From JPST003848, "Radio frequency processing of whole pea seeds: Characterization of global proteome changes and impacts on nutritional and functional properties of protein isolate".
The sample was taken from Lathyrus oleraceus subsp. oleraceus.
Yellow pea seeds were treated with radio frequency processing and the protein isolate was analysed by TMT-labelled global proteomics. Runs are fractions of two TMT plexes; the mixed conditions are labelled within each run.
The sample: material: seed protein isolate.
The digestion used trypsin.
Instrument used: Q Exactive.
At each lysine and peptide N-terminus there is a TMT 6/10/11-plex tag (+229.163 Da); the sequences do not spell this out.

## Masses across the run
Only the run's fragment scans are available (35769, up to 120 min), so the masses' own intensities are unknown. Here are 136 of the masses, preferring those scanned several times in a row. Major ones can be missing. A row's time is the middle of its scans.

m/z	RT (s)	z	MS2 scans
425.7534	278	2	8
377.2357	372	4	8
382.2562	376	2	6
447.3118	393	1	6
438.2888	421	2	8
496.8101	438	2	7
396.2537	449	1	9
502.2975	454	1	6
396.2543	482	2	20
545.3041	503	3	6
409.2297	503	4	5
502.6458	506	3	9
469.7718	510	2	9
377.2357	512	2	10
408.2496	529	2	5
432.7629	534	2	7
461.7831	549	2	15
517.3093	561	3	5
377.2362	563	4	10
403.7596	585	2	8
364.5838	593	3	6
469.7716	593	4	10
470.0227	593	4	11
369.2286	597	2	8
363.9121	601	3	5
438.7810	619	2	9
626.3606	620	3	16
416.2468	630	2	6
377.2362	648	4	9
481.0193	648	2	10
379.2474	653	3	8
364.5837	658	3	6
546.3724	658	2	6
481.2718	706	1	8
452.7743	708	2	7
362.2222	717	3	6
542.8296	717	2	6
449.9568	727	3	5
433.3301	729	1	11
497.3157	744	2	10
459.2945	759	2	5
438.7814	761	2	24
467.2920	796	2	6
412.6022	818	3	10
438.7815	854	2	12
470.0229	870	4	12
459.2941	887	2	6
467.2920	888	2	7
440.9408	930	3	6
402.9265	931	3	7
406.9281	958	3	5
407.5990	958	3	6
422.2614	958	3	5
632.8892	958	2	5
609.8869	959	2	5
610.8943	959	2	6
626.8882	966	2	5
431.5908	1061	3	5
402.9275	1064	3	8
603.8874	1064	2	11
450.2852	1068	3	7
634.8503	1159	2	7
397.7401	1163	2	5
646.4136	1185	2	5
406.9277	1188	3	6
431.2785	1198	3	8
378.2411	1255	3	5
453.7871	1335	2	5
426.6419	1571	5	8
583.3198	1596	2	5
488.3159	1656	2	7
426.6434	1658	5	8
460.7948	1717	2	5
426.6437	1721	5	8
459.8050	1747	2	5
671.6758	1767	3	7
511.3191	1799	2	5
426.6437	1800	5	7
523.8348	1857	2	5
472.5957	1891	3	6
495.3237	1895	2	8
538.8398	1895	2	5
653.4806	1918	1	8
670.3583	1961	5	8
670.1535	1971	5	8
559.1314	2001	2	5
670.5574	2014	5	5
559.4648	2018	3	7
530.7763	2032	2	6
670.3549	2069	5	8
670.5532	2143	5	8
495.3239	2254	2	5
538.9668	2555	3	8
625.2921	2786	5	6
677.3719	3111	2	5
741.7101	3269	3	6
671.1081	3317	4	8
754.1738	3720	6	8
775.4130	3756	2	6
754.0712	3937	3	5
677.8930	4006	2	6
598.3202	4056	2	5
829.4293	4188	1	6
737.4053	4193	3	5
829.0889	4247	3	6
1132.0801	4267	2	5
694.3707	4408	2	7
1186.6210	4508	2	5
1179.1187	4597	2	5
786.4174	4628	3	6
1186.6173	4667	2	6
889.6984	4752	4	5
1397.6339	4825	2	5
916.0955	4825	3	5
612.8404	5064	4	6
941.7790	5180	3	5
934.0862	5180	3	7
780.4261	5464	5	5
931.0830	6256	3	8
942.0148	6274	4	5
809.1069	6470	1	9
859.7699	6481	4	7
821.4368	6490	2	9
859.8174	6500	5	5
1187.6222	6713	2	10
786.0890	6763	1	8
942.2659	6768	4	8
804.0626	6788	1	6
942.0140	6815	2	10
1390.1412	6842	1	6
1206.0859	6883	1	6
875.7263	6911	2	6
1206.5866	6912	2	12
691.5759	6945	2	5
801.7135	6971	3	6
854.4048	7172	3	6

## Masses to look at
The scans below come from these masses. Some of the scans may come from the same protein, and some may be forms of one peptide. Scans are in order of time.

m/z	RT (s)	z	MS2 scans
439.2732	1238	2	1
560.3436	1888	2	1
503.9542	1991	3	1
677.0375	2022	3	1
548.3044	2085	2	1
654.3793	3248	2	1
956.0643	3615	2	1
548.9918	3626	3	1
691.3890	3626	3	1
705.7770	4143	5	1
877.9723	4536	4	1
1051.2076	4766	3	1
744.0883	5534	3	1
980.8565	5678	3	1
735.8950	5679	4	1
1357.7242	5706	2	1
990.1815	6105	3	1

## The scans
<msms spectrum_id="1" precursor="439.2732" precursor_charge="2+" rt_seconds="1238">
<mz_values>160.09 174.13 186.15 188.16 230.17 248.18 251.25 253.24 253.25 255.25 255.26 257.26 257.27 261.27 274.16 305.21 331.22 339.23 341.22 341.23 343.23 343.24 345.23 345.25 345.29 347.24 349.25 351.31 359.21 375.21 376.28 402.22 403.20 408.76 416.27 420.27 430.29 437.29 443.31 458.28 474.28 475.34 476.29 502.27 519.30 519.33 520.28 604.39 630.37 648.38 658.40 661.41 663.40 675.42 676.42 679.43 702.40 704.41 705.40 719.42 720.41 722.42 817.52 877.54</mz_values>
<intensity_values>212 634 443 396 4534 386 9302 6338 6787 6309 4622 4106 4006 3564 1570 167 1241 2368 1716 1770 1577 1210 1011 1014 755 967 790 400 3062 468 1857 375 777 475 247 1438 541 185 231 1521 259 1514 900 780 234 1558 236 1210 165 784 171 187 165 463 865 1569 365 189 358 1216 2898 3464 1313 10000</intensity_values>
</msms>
Matched peaks: no assignments
Putative peptide: unidentified

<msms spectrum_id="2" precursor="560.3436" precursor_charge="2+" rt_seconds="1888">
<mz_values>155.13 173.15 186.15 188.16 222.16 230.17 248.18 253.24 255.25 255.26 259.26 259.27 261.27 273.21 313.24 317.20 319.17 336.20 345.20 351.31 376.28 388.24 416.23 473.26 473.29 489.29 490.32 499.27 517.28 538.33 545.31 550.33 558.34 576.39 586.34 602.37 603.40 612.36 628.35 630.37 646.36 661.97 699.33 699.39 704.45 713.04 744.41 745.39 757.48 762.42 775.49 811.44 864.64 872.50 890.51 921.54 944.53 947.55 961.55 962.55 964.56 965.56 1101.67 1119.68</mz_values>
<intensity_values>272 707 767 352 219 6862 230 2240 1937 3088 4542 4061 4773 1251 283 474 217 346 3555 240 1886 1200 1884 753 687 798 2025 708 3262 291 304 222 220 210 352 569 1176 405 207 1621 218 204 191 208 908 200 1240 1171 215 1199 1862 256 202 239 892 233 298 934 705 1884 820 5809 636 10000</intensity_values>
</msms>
Matched peaks: parent 1119.68, intact tag 230.17, b1 345.20, b3 517.28, y1 376.28, b2 416.23, y6 775.49, b6 744.41, a2 388.24, y4 603.40, y5 704.45, a3 489.29, b3-H2O 499.27, a1 317.20, y6-H2O 757.48
Putative peptide: DATGAVK
Posterior probability: 25%
Source protein: Auxin response factor (KIW84_076153, A0A9D4VVQ4), if the peptide is right

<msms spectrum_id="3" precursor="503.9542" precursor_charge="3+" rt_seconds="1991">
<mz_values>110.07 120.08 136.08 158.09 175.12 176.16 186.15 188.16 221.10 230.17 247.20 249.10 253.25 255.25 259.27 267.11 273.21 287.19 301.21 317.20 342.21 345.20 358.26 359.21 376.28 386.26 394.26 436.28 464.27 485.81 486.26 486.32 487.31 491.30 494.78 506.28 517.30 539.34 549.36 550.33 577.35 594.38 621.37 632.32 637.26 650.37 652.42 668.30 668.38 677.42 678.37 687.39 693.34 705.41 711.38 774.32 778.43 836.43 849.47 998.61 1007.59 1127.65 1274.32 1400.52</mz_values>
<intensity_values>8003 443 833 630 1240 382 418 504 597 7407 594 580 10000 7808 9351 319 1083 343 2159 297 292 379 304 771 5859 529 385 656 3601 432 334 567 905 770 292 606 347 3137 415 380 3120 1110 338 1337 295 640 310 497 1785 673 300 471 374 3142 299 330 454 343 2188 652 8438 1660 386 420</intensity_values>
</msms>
Matched peaks: immonium H 110.07, intact tag 230.17, y1 376.28, b2 464.27, b4 705.41, y2 539.34, b3 577.35, b1 301.21, y3 668.38, a1 273.21, immonium Y 136.08, a4 677.42, a2 436.28, y3-H2O 650.37, a3 549.36, b6²⁺ 486.26, y1-H2O 358.26
Putative peptide: AYLQHEYK
Posterior probability: 99%
Source protein: Annexin (KIW84_010728, A0A9D5BE94)

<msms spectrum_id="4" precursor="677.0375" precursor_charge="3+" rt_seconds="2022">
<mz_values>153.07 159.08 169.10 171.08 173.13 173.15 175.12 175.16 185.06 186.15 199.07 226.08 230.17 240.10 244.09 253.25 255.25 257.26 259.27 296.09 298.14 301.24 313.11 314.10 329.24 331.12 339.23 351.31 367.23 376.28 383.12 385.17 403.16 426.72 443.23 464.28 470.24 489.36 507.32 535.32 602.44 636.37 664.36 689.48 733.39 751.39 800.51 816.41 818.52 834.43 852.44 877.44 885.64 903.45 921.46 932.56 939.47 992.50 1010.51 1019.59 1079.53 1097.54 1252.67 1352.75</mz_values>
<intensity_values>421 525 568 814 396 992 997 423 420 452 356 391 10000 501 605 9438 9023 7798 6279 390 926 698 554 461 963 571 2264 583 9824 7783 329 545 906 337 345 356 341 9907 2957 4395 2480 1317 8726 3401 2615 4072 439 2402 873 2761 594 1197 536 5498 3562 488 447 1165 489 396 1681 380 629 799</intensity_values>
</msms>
Matched peaks: intact tag 230.17, y2 489.36, b1 367.23, b4 664.36, y1 376.28, b3 535.32, b5 751.39, b7-H2O 921.46, y4 689.48, a3 507.32, b6-H2O 834.43, b5-H2O 733.39, y3 602.44, a1 339.23, b9-H2O 1079.53, a4 636.37, b8-H2O 992.50, internal-PAE 298.14, y5 818.52, internal-NE 244.09, b6 852.44, internal-SNE 331.12, internal-PA 169.10, internal-SNE-H2O 313.11, internal-PAES 385.17, internal-SA 159.08, b8 1010.51, y6 932.56, b7 939.47, y5-H2O 800.51, y7 1019.59, internal-NE-H2O 226.08, b9 1097.54, b2 464.28, b7²⁺ 470.24, b6²⁺ 426.72
Putative peptide: HPAESTSASNESILK
Posterior probability: 99%
Source protein: Pyruvate kinase (KIW84_062138, A0A9D4W506)

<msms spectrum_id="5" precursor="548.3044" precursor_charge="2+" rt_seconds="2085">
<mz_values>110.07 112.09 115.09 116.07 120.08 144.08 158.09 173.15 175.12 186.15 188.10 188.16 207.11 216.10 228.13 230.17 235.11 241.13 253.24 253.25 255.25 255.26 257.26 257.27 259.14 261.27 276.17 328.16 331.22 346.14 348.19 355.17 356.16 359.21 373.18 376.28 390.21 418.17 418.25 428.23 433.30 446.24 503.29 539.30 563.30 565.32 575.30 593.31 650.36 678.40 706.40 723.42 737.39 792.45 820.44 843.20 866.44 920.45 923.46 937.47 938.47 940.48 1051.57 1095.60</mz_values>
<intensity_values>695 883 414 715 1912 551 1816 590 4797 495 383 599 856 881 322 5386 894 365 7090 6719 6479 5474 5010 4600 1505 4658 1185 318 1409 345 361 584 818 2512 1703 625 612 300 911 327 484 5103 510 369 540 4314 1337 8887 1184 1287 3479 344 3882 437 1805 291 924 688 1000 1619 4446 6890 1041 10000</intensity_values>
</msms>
Matched peaks: parent 1095.60, b3 593.31, intact tag 230.17, b2 446.24, y1 175.12, a3 565.32, y6 737.39, b4 706.40, b1 359.21, immonium F 120.08, y1-NH3 158.09, b5 820.44, y3-NH3 373.18, y2-NH3 259.14, a1 331.22, b3-H2O 575.30, a4 678.40, y2 276.17, y5 650.36, a2 418.25, immonium R-NH3 112.09, y3 390.21, y4 503.29, a5 792.45, parent-H2O²⁺ 539.30, internal-SFI 348.19, b2-H2O 428.23
Putative peptide: ESFINTR
Posterior probability: 99%
Source protein: Glutathione S-transferase dhar3 (KIW84_053562, A0A9D4WTA4)

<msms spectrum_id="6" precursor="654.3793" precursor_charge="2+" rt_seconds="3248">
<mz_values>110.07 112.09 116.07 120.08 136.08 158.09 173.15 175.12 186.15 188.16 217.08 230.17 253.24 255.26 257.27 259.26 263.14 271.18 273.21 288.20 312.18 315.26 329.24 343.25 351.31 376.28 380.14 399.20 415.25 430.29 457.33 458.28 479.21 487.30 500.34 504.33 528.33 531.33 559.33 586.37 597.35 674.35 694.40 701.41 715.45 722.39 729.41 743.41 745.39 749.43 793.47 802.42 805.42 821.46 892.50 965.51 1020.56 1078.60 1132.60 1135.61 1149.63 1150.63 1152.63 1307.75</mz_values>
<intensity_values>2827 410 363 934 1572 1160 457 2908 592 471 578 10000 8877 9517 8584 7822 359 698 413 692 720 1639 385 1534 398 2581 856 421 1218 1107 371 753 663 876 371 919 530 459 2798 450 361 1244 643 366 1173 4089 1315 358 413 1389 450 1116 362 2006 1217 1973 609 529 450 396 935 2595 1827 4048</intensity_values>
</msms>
Matched peaks: intact tag 230.17, b4 722.39, parent 1307.75, y1 175.12, b3 559.33, b5 821.46, y8 965.51, a1 315.26, immonium Y 136.08, b1 343.25, y6 749.43, b6 892.50, y1-NH3 158.09, b2 430.29, y4 487.30, internal-SEY 380.14, y2-NH3 271.18, y2 288.20, internal-SEYV 479.21, a4 694.40, b7 1020.56, a3 531.33, y5 586.37, a5 793.47, immonium R-NH3 112.09
Putative peptide: ISEYVAQLR
Posterior probability: 99%
Source protein: Ferritin-1, chloroplastic (P19975)

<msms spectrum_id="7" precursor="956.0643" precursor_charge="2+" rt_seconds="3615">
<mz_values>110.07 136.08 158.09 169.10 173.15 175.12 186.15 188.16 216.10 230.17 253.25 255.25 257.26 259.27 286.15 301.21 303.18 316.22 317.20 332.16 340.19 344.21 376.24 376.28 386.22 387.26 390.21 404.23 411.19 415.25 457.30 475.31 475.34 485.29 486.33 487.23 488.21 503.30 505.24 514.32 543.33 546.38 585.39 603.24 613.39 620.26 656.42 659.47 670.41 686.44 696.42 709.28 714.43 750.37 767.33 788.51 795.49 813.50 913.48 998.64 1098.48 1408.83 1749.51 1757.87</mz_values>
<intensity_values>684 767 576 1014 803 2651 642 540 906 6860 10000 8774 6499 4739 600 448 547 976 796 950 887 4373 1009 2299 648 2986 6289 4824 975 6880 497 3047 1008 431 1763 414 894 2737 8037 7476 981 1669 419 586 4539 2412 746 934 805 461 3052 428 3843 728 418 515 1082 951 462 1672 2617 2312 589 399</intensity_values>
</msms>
Matched peaks: intact tag 230.17, b2 404.23, a3 475.31, b3 503.30, y11 1408.83, y1 376.28, y7 998.64, y3 546.38, a2 376.24, y2 475.34, y4 659.47, b1 317.20, b2-H2O 386.22, y5 788.51, b7 913.48, b3-H2O 485.29
Putative peptide: SSVPPSEPLEIAVK
Posterior probability: 99%
Source protein: Glutathione S-transferase dhar3 (KIW84_053562, A0A9D4WTA4)

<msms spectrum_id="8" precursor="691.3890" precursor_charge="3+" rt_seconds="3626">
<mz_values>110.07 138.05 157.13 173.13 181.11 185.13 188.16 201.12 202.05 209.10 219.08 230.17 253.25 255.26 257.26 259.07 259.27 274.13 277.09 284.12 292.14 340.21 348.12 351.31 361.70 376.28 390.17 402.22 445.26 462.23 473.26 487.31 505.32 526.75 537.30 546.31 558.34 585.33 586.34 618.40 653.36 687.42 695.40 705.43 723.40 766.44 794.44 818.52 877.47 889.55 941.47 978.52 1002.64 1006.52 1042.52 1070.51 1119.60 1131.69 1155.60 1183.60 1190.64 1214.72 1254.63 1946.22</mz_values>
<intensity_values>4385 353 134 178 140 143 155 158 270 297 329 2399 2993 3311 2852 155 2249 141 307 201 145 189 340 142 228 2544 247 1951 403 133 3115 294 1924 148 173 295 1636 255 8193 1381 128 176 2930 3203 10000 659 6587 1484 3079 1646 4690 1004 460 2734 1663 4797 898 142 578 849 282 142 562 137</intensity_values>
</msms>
Matched peaks: b5 723.40, b4 586.34, b6 794.44, b8 1070.51, b7 941.47, immonium H 110.07, y4 705.43, b3 473.26, b7-CH4SO 877.47, a5 695.40, b8-CH4SO 1006.52, y1 376.28, intact tag 230.17, b2 402.22, y2 505.32, a8 1042.52, y6 889.55, a4 558.34, y5 818.52, y3 618.40, b9-CH4SO 1119.60, b9 1183.60, a6 766.44, a9 1155.60, b10 1254.63, y7 1002.64, a3 445.26, internal-AM(ox)E 348.12, internal-AM(ox) 219.08, internal-M(ox)E 277.09, internal-HA 209.10, y2-H2O 487.31, b10-CH4SO 1190.64, internal-M(ox)EL 390.17, internal-LS-CO 173.13, y4-H2O 687.42, internal-LS 201.12, internal-M(ox)E-H2O 259.07, b8-H2O²⁺ 526.75, internal-AL 185.13, y9-CH4SO 1214.72, y8 1131.69, internal-HA-CO 181.11, internal-AL-CO 157.13, b7-H2O²⁺ 462.23
Putative peptide: GDALHAM(ox)ELALSLEK
Posterior probability: 99%
Source protein: a variant or close relative of Ferritin-1, chloroplastic (P19975)

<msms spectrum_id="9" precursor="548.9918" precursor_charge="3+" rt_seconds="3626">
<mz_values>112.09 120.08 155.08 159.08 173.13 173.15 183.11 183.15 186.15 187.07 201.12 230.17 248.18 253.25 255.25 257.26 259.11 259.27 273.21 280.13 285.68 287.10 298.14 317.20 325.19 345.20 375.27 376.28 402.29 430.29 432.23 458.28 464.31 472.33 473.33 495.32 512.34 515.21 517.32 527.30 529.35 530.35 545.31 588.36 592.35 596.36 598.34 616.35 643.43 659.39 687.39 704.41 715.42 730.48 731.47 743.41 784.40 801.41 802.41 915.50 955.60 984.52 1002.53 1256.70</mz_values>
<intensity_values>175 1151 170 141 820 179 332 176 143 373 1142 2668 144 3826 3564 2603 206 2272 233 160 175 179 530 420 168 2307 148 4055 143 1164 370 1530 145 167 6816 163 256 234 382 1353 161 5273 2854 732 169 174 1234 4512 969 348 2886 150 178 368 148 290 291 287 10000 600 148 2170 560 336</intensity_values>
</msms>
Matched peaks: b6 802.41, y2 473.33, y3 530.35, b4 616.35, y1 376.28, b5 687.39, b3 545.31, intact tag 230.17, b1 345.20, b8-H2O 984.52, b2 458.28, b3-H2O 527.30, b4-H2O 598.34, a2 430.29, internal-IS 201.12, y4 643.43, internal-IS-CO 173.13, a4 588.36, b7 915.50, b8 1002.53, a1 317.20, a3 517.32, internal-AD 187.07, a5 659.39, internal-IS-H2O 183.11, b6-H2O 784.40, y3-H2O 512.34, internal-GP 155.08, internal-SA 159.08
Putative peptide: DISAADLSLGPK
Posterior probability: 99%
Source protein: Glutathione S-transferase dhar3 (KIW84_053562, A0A9D4WTA4)

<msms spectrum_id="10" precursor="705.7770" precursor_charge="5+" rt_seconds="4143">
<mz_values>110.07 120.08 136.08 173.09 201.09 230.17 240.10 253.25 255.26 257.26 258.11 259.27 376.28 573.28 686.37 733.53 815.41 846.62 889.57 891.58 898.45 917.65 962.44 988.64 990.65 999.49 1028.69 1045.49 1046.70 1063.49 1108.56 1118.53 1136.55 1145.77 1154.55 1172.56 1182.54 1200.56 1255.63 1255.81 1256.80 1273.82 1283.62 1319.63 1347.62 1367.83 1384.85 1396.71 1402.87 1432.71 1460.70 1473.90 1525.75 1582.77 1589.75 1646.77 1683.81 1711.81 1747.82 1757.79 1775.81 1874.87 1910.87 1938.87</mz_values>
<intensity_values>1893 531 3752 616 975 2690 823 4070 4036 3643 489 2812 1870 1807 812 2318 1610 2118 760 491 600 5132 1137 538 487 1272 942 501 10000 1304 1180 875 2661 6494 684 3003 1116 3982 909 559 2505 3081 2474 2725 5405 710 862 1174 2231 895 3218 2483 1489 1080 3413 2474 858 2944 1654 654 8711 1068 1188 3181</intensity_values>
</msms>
Matched peaks: y5 1046.70, b13 1775.81, y6 1145.77, b9 1347.62, y4 917.65, b8 1200.56, immonium Y 136.08, b11 1589.75, b10 1460.70, b14 1938.87, y7 1273.82, a8 1172.56, b13-CH4SO 1711.81, a9 1319.63, intact tag 230.17, b8-CH4SO 1136.55, y7-NH3 1256.80, y9 1473.90, b9-CH4SO 1283.62, b12 1646.77, y2 733.53, y8 1402.87, y3 846.62, immonium H 110.07, y1 376.28, b3 573.28, a13 1747.82, b5 815.41, b11-CH4SO 1525.75, b7 1063.49, b7-CH4SO 999.49, a14 1910.87, b10-CH4SO 1396.71, b6 962.44, b8-H2O 1182.54, b12-CH4SO 1582.77, b14-CH4SO 1874.87, internal-AE 201.09, y5-H2O 1028.69, a10 1432.71, y8-H2O 1384.85, internal-EQ-H2O 240.10, b4 686.37, b13-H2O 1757.79, internal-AE-CO 173.09, b6-CH4SO 898.45, y7-H2O 1255.81, immonium F 120.08, b7-H2O 1045.49, internal-EQ 258.11
Putative peptide: NNDLEM(ox)THFIEGEYLAEQVEAIKK
Posterior probability: 99%
Source protein: Ferritin-1, chloroplastic (P19975)

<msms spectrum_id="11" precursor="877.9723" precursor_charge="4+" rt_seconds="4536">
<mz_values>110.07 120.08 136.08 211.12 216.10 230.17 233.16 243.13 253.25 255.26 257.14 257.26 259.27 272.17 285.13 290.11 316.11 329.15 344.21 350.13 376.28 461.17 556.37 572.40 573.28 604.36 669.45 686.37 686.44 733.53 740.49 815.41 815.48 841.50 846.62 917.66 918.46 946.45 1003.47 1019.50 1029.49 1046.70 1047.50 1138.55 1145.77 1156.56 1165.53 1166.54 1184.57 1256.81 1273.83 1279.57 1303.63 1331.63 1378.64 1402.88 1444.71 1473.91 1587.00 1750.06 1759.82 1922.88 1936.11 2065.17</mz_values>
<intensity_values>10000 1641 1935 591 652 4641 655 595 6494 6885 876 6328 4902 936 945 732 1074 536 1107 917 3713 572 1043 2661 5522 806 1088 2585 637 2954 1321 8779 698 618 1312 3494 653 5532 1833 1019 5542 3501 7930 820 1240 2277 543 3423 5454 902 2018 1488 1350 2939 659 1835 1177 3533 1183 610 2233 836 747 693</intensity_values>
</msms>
Compared with scan 10, the neutral mass is about 15.99 Da lighter. Shared peaks include scan 10's y2, y3, y4, y5, y6, y7, y8 and y9. Shifted by that mass: that scan's b6 to 946.45, b7 to 1047.50, b8 to 1184.57, b9 to 1331.63, b10 to 1444.71.
Matched peaks: immonium H 110.07, b5 815.41, b7 1047.50, b7-H2O 1029.49, b6 946.45, b3 573.28, b8 1184.57, intact tag 230.17, y1 376.28, y9 1473.91, y5 1046.70, y4 917.66, b8-H2O 1166.54, y2 733.53, b9 1331.63, b4 686.37, a8 1156.56, b13 1759.82, y7 1273.83, immonium Y 136.08, y8 1402.88, immonium F 120.08, a9 1303.63, y3 846.62, y6 1145.77, y10 1587.00, b10 1444.71, b1 344.21, internal-EGE 316.11, a7 1019.50, internal-HF 285.13, internal-GEY 350.13, internal-HF-CO 257.14, b14 1922.88, y13 1936.11, y14 2065.17, a6 918.46, y11 1750.06, internal-LE 243.13, internal-AEQ 329.15
Putative peptide: NNDLEMTHFIEGEYLAEQVEAIKK
Posterior probability: 99%
Source protein: Ferritin-1, chloroplastic (P19975)

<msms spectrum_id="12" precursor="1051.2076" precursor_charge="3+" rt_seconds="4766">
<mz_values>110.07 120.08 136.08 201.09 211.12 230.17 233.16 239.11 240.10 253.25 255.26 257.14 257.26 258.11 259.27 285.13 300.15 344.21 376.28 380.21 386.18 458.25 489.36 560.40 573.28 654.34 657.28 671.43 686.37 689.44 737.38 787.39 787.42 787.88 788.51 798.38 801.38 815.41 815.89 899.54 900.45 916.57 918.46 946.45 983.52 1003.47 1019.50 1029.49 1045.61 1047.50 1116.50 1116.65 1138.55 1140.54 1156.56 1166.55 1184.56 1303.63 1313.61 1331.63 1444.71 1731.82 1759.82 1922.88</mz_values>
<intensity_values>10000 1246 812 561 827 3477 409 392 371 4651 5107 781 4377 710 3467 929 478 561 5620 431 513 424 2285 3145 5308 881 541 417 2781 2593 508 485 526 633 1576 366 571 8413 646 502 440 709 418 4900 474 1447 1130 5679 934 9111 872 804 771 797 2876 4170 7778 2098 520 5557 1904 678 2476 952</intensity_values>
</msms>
Against scan 11, this peptide measures about 357.26 Da lighter. Shared peaks include that scan's b6, b7, b8, b9, b10, b13, b14 and y1. Moved by the same mass: that scan's y3 to 489.36 (y2 here), y4 to 560.40 (y3 here), y5 to 689.44 (y4 here), y6 to 788.51 (y5 here), y7 to 916.57 (y6 here).
Matched peaks: immonium H 110.07, b7 1047.50, b5 815.41, b8 1184.56, b7-H2O 1029.49, y1 376.28, b9 1331.63, b3 573.28, b6 946.45, b8-H2O 1166.55, intact tag 230.17, y3 560.40, a8 1156.56, b4 686.37, y4 689.44, b13 1759.82, y2 489.36, a9 1303.63, b10 1444.71, y5 788.51, immonium F 120.08, a7 1019.50, b14 1922.88, y7 1045.61, internal-HF 285.13, internal-TH-CO 211.12, immonium Y 136.08, y8 1116.65, internal-HF-CO 257.14, internal-EQ 258.11, y6 916.57, a13 1731.82, b12²⁺ 815.89, b1 344.21, internal-AE 201.09, a5 787.42, b9-H2O 1313.61, internal-THF 386.18, y6-NH3 899.54, internal-IEG 300.15, b2 458.25, a6 918.46, y4-H2O 671.43, internal-TH 239.11, internal-EQ-H2O 240.10, b5-NH3 798.38
Putative peptide: NNDLEMTHFIEGEYLAEQVEAIK
Posterior probability: 99%
Source protein: Ferritin-1, chloroplastic (P19975)

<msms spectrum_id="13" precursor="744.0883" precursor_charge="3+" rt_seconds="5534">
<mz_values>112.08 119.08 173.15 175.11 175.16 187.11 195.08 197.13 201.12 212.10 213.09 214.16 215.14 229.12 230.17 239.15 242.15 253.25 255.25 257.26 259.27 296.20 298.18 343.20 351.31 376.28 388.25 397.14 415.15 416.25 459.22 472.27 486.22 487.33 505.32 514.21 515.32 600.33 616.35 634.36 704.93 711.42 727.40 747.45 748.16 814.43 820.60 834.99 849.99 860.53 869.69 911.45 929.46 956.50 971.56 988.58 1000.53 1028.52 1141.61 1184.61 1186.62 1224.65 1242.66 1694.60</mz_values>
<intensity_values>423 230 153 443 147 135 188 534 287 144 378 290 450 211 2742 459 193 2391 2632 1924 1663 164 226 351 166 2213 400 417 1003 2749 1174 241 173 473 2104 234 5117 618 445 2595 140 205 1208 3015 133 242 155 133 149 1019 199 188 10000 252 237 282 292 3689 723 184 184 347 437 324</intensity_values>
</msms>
Matched peaks: b6 929.46, b2 515.32, b7 1028.52, y4 747.45, b1 416.25, intact tag 230.17, y3 634.36, y1 376.28, y2 505.32, b4 727.40, y5 860.53, internal-PDSD 415.15, b8 1141.61, internal-VP 197.13, a2 487.33, internal-IT 215.14, y3-H2O 616.35, b9 1242.66, a1 388.25, internal-PD 213.09, internal-ITQ 343.20, b9-H2O 1224.65, a7 1000.53, internal-QI-CO 214.16, y6 988.58, b5 814.43, y6-NH3 971.56, internal-PDSDV 514.21, internal-QI 242.15, b6-H2O 911.45
Putative peptide: WVPDSDVITQILEEK
Posterior probability: 99%
Source protein: Glutathione S-transferase dhar3 (KIW84_053562, A0A9D4WTA4)

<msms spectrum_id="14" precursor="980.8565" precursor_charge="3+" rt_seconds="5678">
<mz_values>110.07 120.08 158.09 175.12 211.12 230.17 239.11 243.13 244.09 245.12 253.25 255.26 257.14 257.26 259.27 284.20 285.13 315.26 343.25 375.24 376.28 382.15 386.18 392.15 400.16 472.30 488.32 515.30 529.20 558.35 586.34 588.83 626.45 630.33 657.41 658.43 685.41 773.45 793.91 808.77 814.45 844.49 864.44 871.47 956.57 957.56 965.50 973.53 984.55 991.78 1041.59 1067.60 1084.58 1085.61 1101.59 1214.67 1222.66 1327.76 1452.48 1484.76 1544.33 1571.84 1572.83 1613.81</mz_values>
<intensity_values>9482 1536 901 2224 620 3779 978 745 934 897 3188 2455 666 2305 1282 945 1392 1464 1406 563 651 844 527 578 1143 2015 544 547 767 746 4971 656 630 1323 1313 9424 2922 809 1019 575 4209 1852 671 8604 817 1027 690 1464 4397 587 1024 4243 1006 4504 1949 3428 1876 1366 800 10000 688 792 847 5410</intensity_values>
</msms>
Matched peaks: b11 1484.76, immonium H 110.07, y6 658.43, b6 871.47, b12 1613.81, b3 586.34, b8 1085.61, b7 984.55, b8-H2O 1067.60, b5 814.45, intact tag 230.17, y11 1214.67, b4 685.41, y1 175.12, b2 472.30, y10 1101.59, b9 1222.66, y8 844.49, immonium F 120.08, a1 315.26, y9 973.53, b1 343.25, internal-HF 285.13, y12 1327.76, a4 657.41, internal-HFD 400.16, internal-TH 239.11, internal-GII 284.20, internal-EN 244.09, y1-NH3 158.09, y2-NH3 245.12, y7 773.45, y14 1571.84, internal-HFDE 529.20, a3 558.35, internal-EI 243.13, internal-HF-CO 257.14, internal-TH-CO 211.12, internal-FDE 392.15, y3 375.24, y4 488.32, internal-THF 386.18
Putative peptide: IENVEGLTHFDEILQEADGIILSR
Posterior probability: 99%
Source protein: Pyruvate kinase (KIW84_062138, A0A9D4W506)

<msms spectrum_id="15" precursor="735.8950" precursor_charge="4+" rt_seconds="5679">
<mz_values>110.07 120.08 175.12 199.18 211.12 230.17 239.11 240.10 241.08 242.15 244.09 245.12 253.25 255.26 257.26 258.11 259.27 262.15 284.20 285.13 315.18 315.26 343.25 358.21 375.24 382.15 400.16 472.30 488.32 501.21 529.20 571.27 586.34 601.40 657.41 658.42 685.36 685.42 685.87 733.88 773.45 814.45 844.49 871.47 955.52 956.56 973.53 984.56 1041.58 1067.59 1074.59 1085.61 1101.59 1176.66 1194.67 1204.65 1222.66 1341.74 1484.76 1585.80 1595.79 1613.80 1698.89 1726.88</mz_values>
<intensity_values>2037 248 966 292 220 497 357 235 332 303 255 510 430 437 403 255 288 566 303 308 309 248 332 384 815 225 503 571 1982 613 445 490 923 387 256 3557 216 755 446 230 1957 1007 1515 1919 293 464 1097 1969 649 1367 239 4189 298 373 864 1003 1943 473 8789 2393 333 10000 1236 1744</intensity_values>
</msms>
Same neutral mass as scan 14, in a different charge state and at about the same time. The peaks in common include that scan's y1, y3, y4, y6, y7, y8, y9 and y10.
Matched peaks: b12 1613.80, b11 1484.76, b8 1085.61, y6 658.42, a12 1585.80, immonium H 110.07, y4 488.32, b7 984.56, y7 773.45, b9 1222.66, b6 871.47, b13 1726.88, y8 844.49, b8-H2O 1067.59, a13 1698.89, y9 973.53, b5 814.45, b9-H2O 1204.65, y1 175.12, b3 586.34, a9 1194.67, y3 375.24, internal-THFD 501.21, b2 472.30, y2 262.15, y2-NH3 245.12, internal-HFD 400.16, intact tag 230.17, a7 956.56, internal-HFDE 529.20, y5 601.40, y3-NH3 358.21, internal-TH 239.11, b12-H2O 1595.79, b1 343.25, internal-HF 285.13, internal-GII 284.20, internal-LQ 242.15, y10 1101.59, y9-H2O 955.52, internal-QE 258.11, internal-EN 244.09, a1 315.26, immonium F 120.08, internal-QE-H2O 240.10, b11-H2O²⁺ 733.88, internal-TH-CO 211.12
Putative peptide: IENVEGLTHFDEILQEADGIILSR
Posterior probability: 99%
Source protein: Pyruvate kinase (KIW84_062138, A0A9D4W506)

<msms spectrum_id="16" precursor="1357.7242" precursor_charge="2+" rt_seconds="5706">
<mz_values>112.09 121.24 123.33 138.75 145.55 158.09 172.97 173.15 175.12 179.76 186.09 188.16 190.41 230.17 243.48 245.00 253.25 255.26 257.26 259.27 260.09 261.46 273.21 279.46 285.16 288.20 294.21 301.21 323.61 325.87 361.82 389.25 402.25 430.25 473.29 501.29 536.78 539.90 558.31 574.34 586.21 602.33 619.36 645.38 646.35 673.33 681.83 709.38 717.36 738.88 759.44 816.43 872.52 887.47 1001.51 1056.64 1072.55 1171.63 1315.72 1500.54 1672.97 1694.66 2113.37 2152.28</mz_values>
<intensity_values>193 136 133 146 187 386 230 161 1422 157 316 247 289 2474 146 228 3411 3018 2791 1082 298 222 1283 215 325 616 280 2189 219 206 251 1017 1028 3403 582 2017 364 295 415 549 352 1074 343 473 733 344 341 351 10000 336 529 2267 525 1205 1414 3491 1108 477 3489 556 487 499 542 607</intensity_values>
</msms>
Matched peaks: b5 717.36, y10 1056.64, y13 1315.72, b2 430.25, intact tag 230.17, b6 816.43, b1 301.21, b3 501.29, y1 175.12, b8 1001.51, a1 273.21, b7 887.47, b9 1072.55, b4 602.33, a2 402.25, y3 389.25, y6 646.35, y2 288.20, a3 473.29, a4 574.34, y7 759.44, y8 872.52, y1-NH3 158.09, internal-VAN 285.16, internal-AN 186.09, internal-DGS 260.09, immonium R-NH3 112.09
Putative peptide: AEATDVANAVLDGSDAILLGAETLR
Posterior probability: 99%
Source protein: Pyruvate kinase (KIW84_062138, A0A9D4W506)

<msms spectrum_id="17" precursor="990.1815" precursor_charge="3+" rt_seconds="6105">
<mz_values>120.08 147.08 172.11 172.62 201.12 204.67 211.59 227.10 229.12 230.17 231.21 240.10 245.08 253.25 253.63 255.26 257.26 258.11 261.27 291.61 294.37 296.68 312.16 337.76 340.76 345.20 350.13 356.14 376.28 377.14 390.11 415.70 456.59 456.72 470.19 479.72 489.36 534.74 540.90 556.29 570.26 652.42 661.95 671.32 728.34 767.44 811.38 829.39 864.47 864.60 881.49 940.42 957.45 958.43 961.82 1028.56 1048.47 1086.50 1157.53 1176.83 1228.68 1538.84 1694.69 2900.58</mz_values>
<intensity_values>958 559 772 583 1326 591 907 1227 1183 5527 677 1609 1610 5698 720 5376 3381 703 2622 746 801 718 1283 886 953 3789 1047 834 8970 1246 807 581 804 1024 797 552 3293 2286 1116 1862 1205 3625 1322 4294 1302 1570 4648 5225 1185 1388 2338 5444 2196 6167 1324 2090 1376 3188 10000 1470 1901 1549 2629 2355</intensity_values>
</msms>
Matched peaks: b9 1157.53, y1 376.28, b7 958.43, intact tag 230.17, b7-H2O 940.42, b6 829.39, b6-H2O 811.38, b4 671.32, b1 345.20, y3 652.42, y2 489.36, b8 1086.50, y5 881.49, y6 1028.56, y8 1228.68, b3 556.29, internal-DE 245.08, internal-EQ-H2O 240.10, y4 767.44, internal-LS 201.12, b5 728.34, internal-FND 377.14, y5-NH3 864.47, internal-LD 229.12, immonium F 120.08, internal-EQ 258.11
Putative peptide: DPNDGTEQALLDELSIFNDYLK
Posterior probability: 99%
Source protein: Glutathione S-transferase dhar3 (KIW84_053562, A0A9D4WTA4)

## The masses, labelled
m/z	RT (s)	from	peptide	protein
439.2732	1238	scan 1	unassigned	-
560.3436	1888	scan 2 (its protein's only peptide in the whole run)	DATGAVK (only a guess)	Auxin response factor (A0A9D4VVQ4), if the peptide is right (rests on one peptide)
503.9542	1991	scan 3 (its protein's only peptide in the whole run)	AYLQHEYK	Annexin (A0A9D5BE94) (rests on one peptide)
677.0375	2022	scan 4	HPAESTSASNESILK	Pyruvate kinase (A0A9D4W506)
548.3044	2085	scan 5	ESFINTR	Glutathione S-transferase dhar3 (A0A9D4WTA4)
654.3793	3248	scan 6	ISEYVAQLR	Ferritin-1, chloroplastic (P19975)
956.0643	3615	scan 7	SSVPPSEPLEIAVK	Glutathione S-transferase dhar3 (A0A9D4WTA4)
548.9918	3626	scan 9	DISAADLSLGPK	Glutathione S-transferase dhar3 (A0A9D4WTA4)
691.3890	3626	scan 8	GDALHAM(ox)ELALSLEK	a variant or close relative of Ferritin-1, chloroplastic (P19975)
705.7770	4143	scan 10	NNDLEM(ox)THFIEGEYLAEQVEAIKK	Ferritin-1, chloroplastic (P19975)
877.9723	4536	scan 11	NNDLEMTHFIEGEYLAEQVEAIKK	Ferritin-1, chloroplastic (P19975)
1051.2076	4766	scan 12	NNDLEMTHFIEGEYLAEQVEAIK	Ferritin-1, chloroplastic (P19975)
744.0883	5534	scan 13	WVPDSDVITQILEEK	Glutathione S-transferase dhar3 (A0A9D4WTA4)
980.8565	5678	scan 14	IENVEGLTHFDEILQEADGIILSR	Pyruvate kinase (A0A9D4W506)
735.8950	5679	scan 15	IENVEGLTHFDEILQEADGIILSR	Pyruvate kinase (A0A9D4W506)
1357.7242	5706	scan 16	AEATDVANAVLDGSDAILLGAETLR	Pyruvate kinase (A0A9D4W506)
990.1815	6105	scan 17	DPNDGTEQALLDELSIFNDYLK	Glutathione S-transferase dhar3 (A0A9D4WTA4)

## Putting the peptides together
- Scans 4, 14, 15 and 16: 3 peptides of Pyruvate kinase (KIW84_062138, A0A9D4W506). These scans cover residues 257-280, 328-352 and 476-490 of its 527 residues.
- Scans 5, 7, 9, 13 and 17: 5 peptides of Glutathione S-transferase dhar3 (KIW84_053562, A0A9D4WTA4). These scans cover residues 47-60, 121-135, 166-187, 197-208 and 242-248 of its 264 residues.
- Scans 6, 8, 10, 11 and 12: 4 peptides of Ferritin-1, chloroplastic (P19975) or of its close relatives.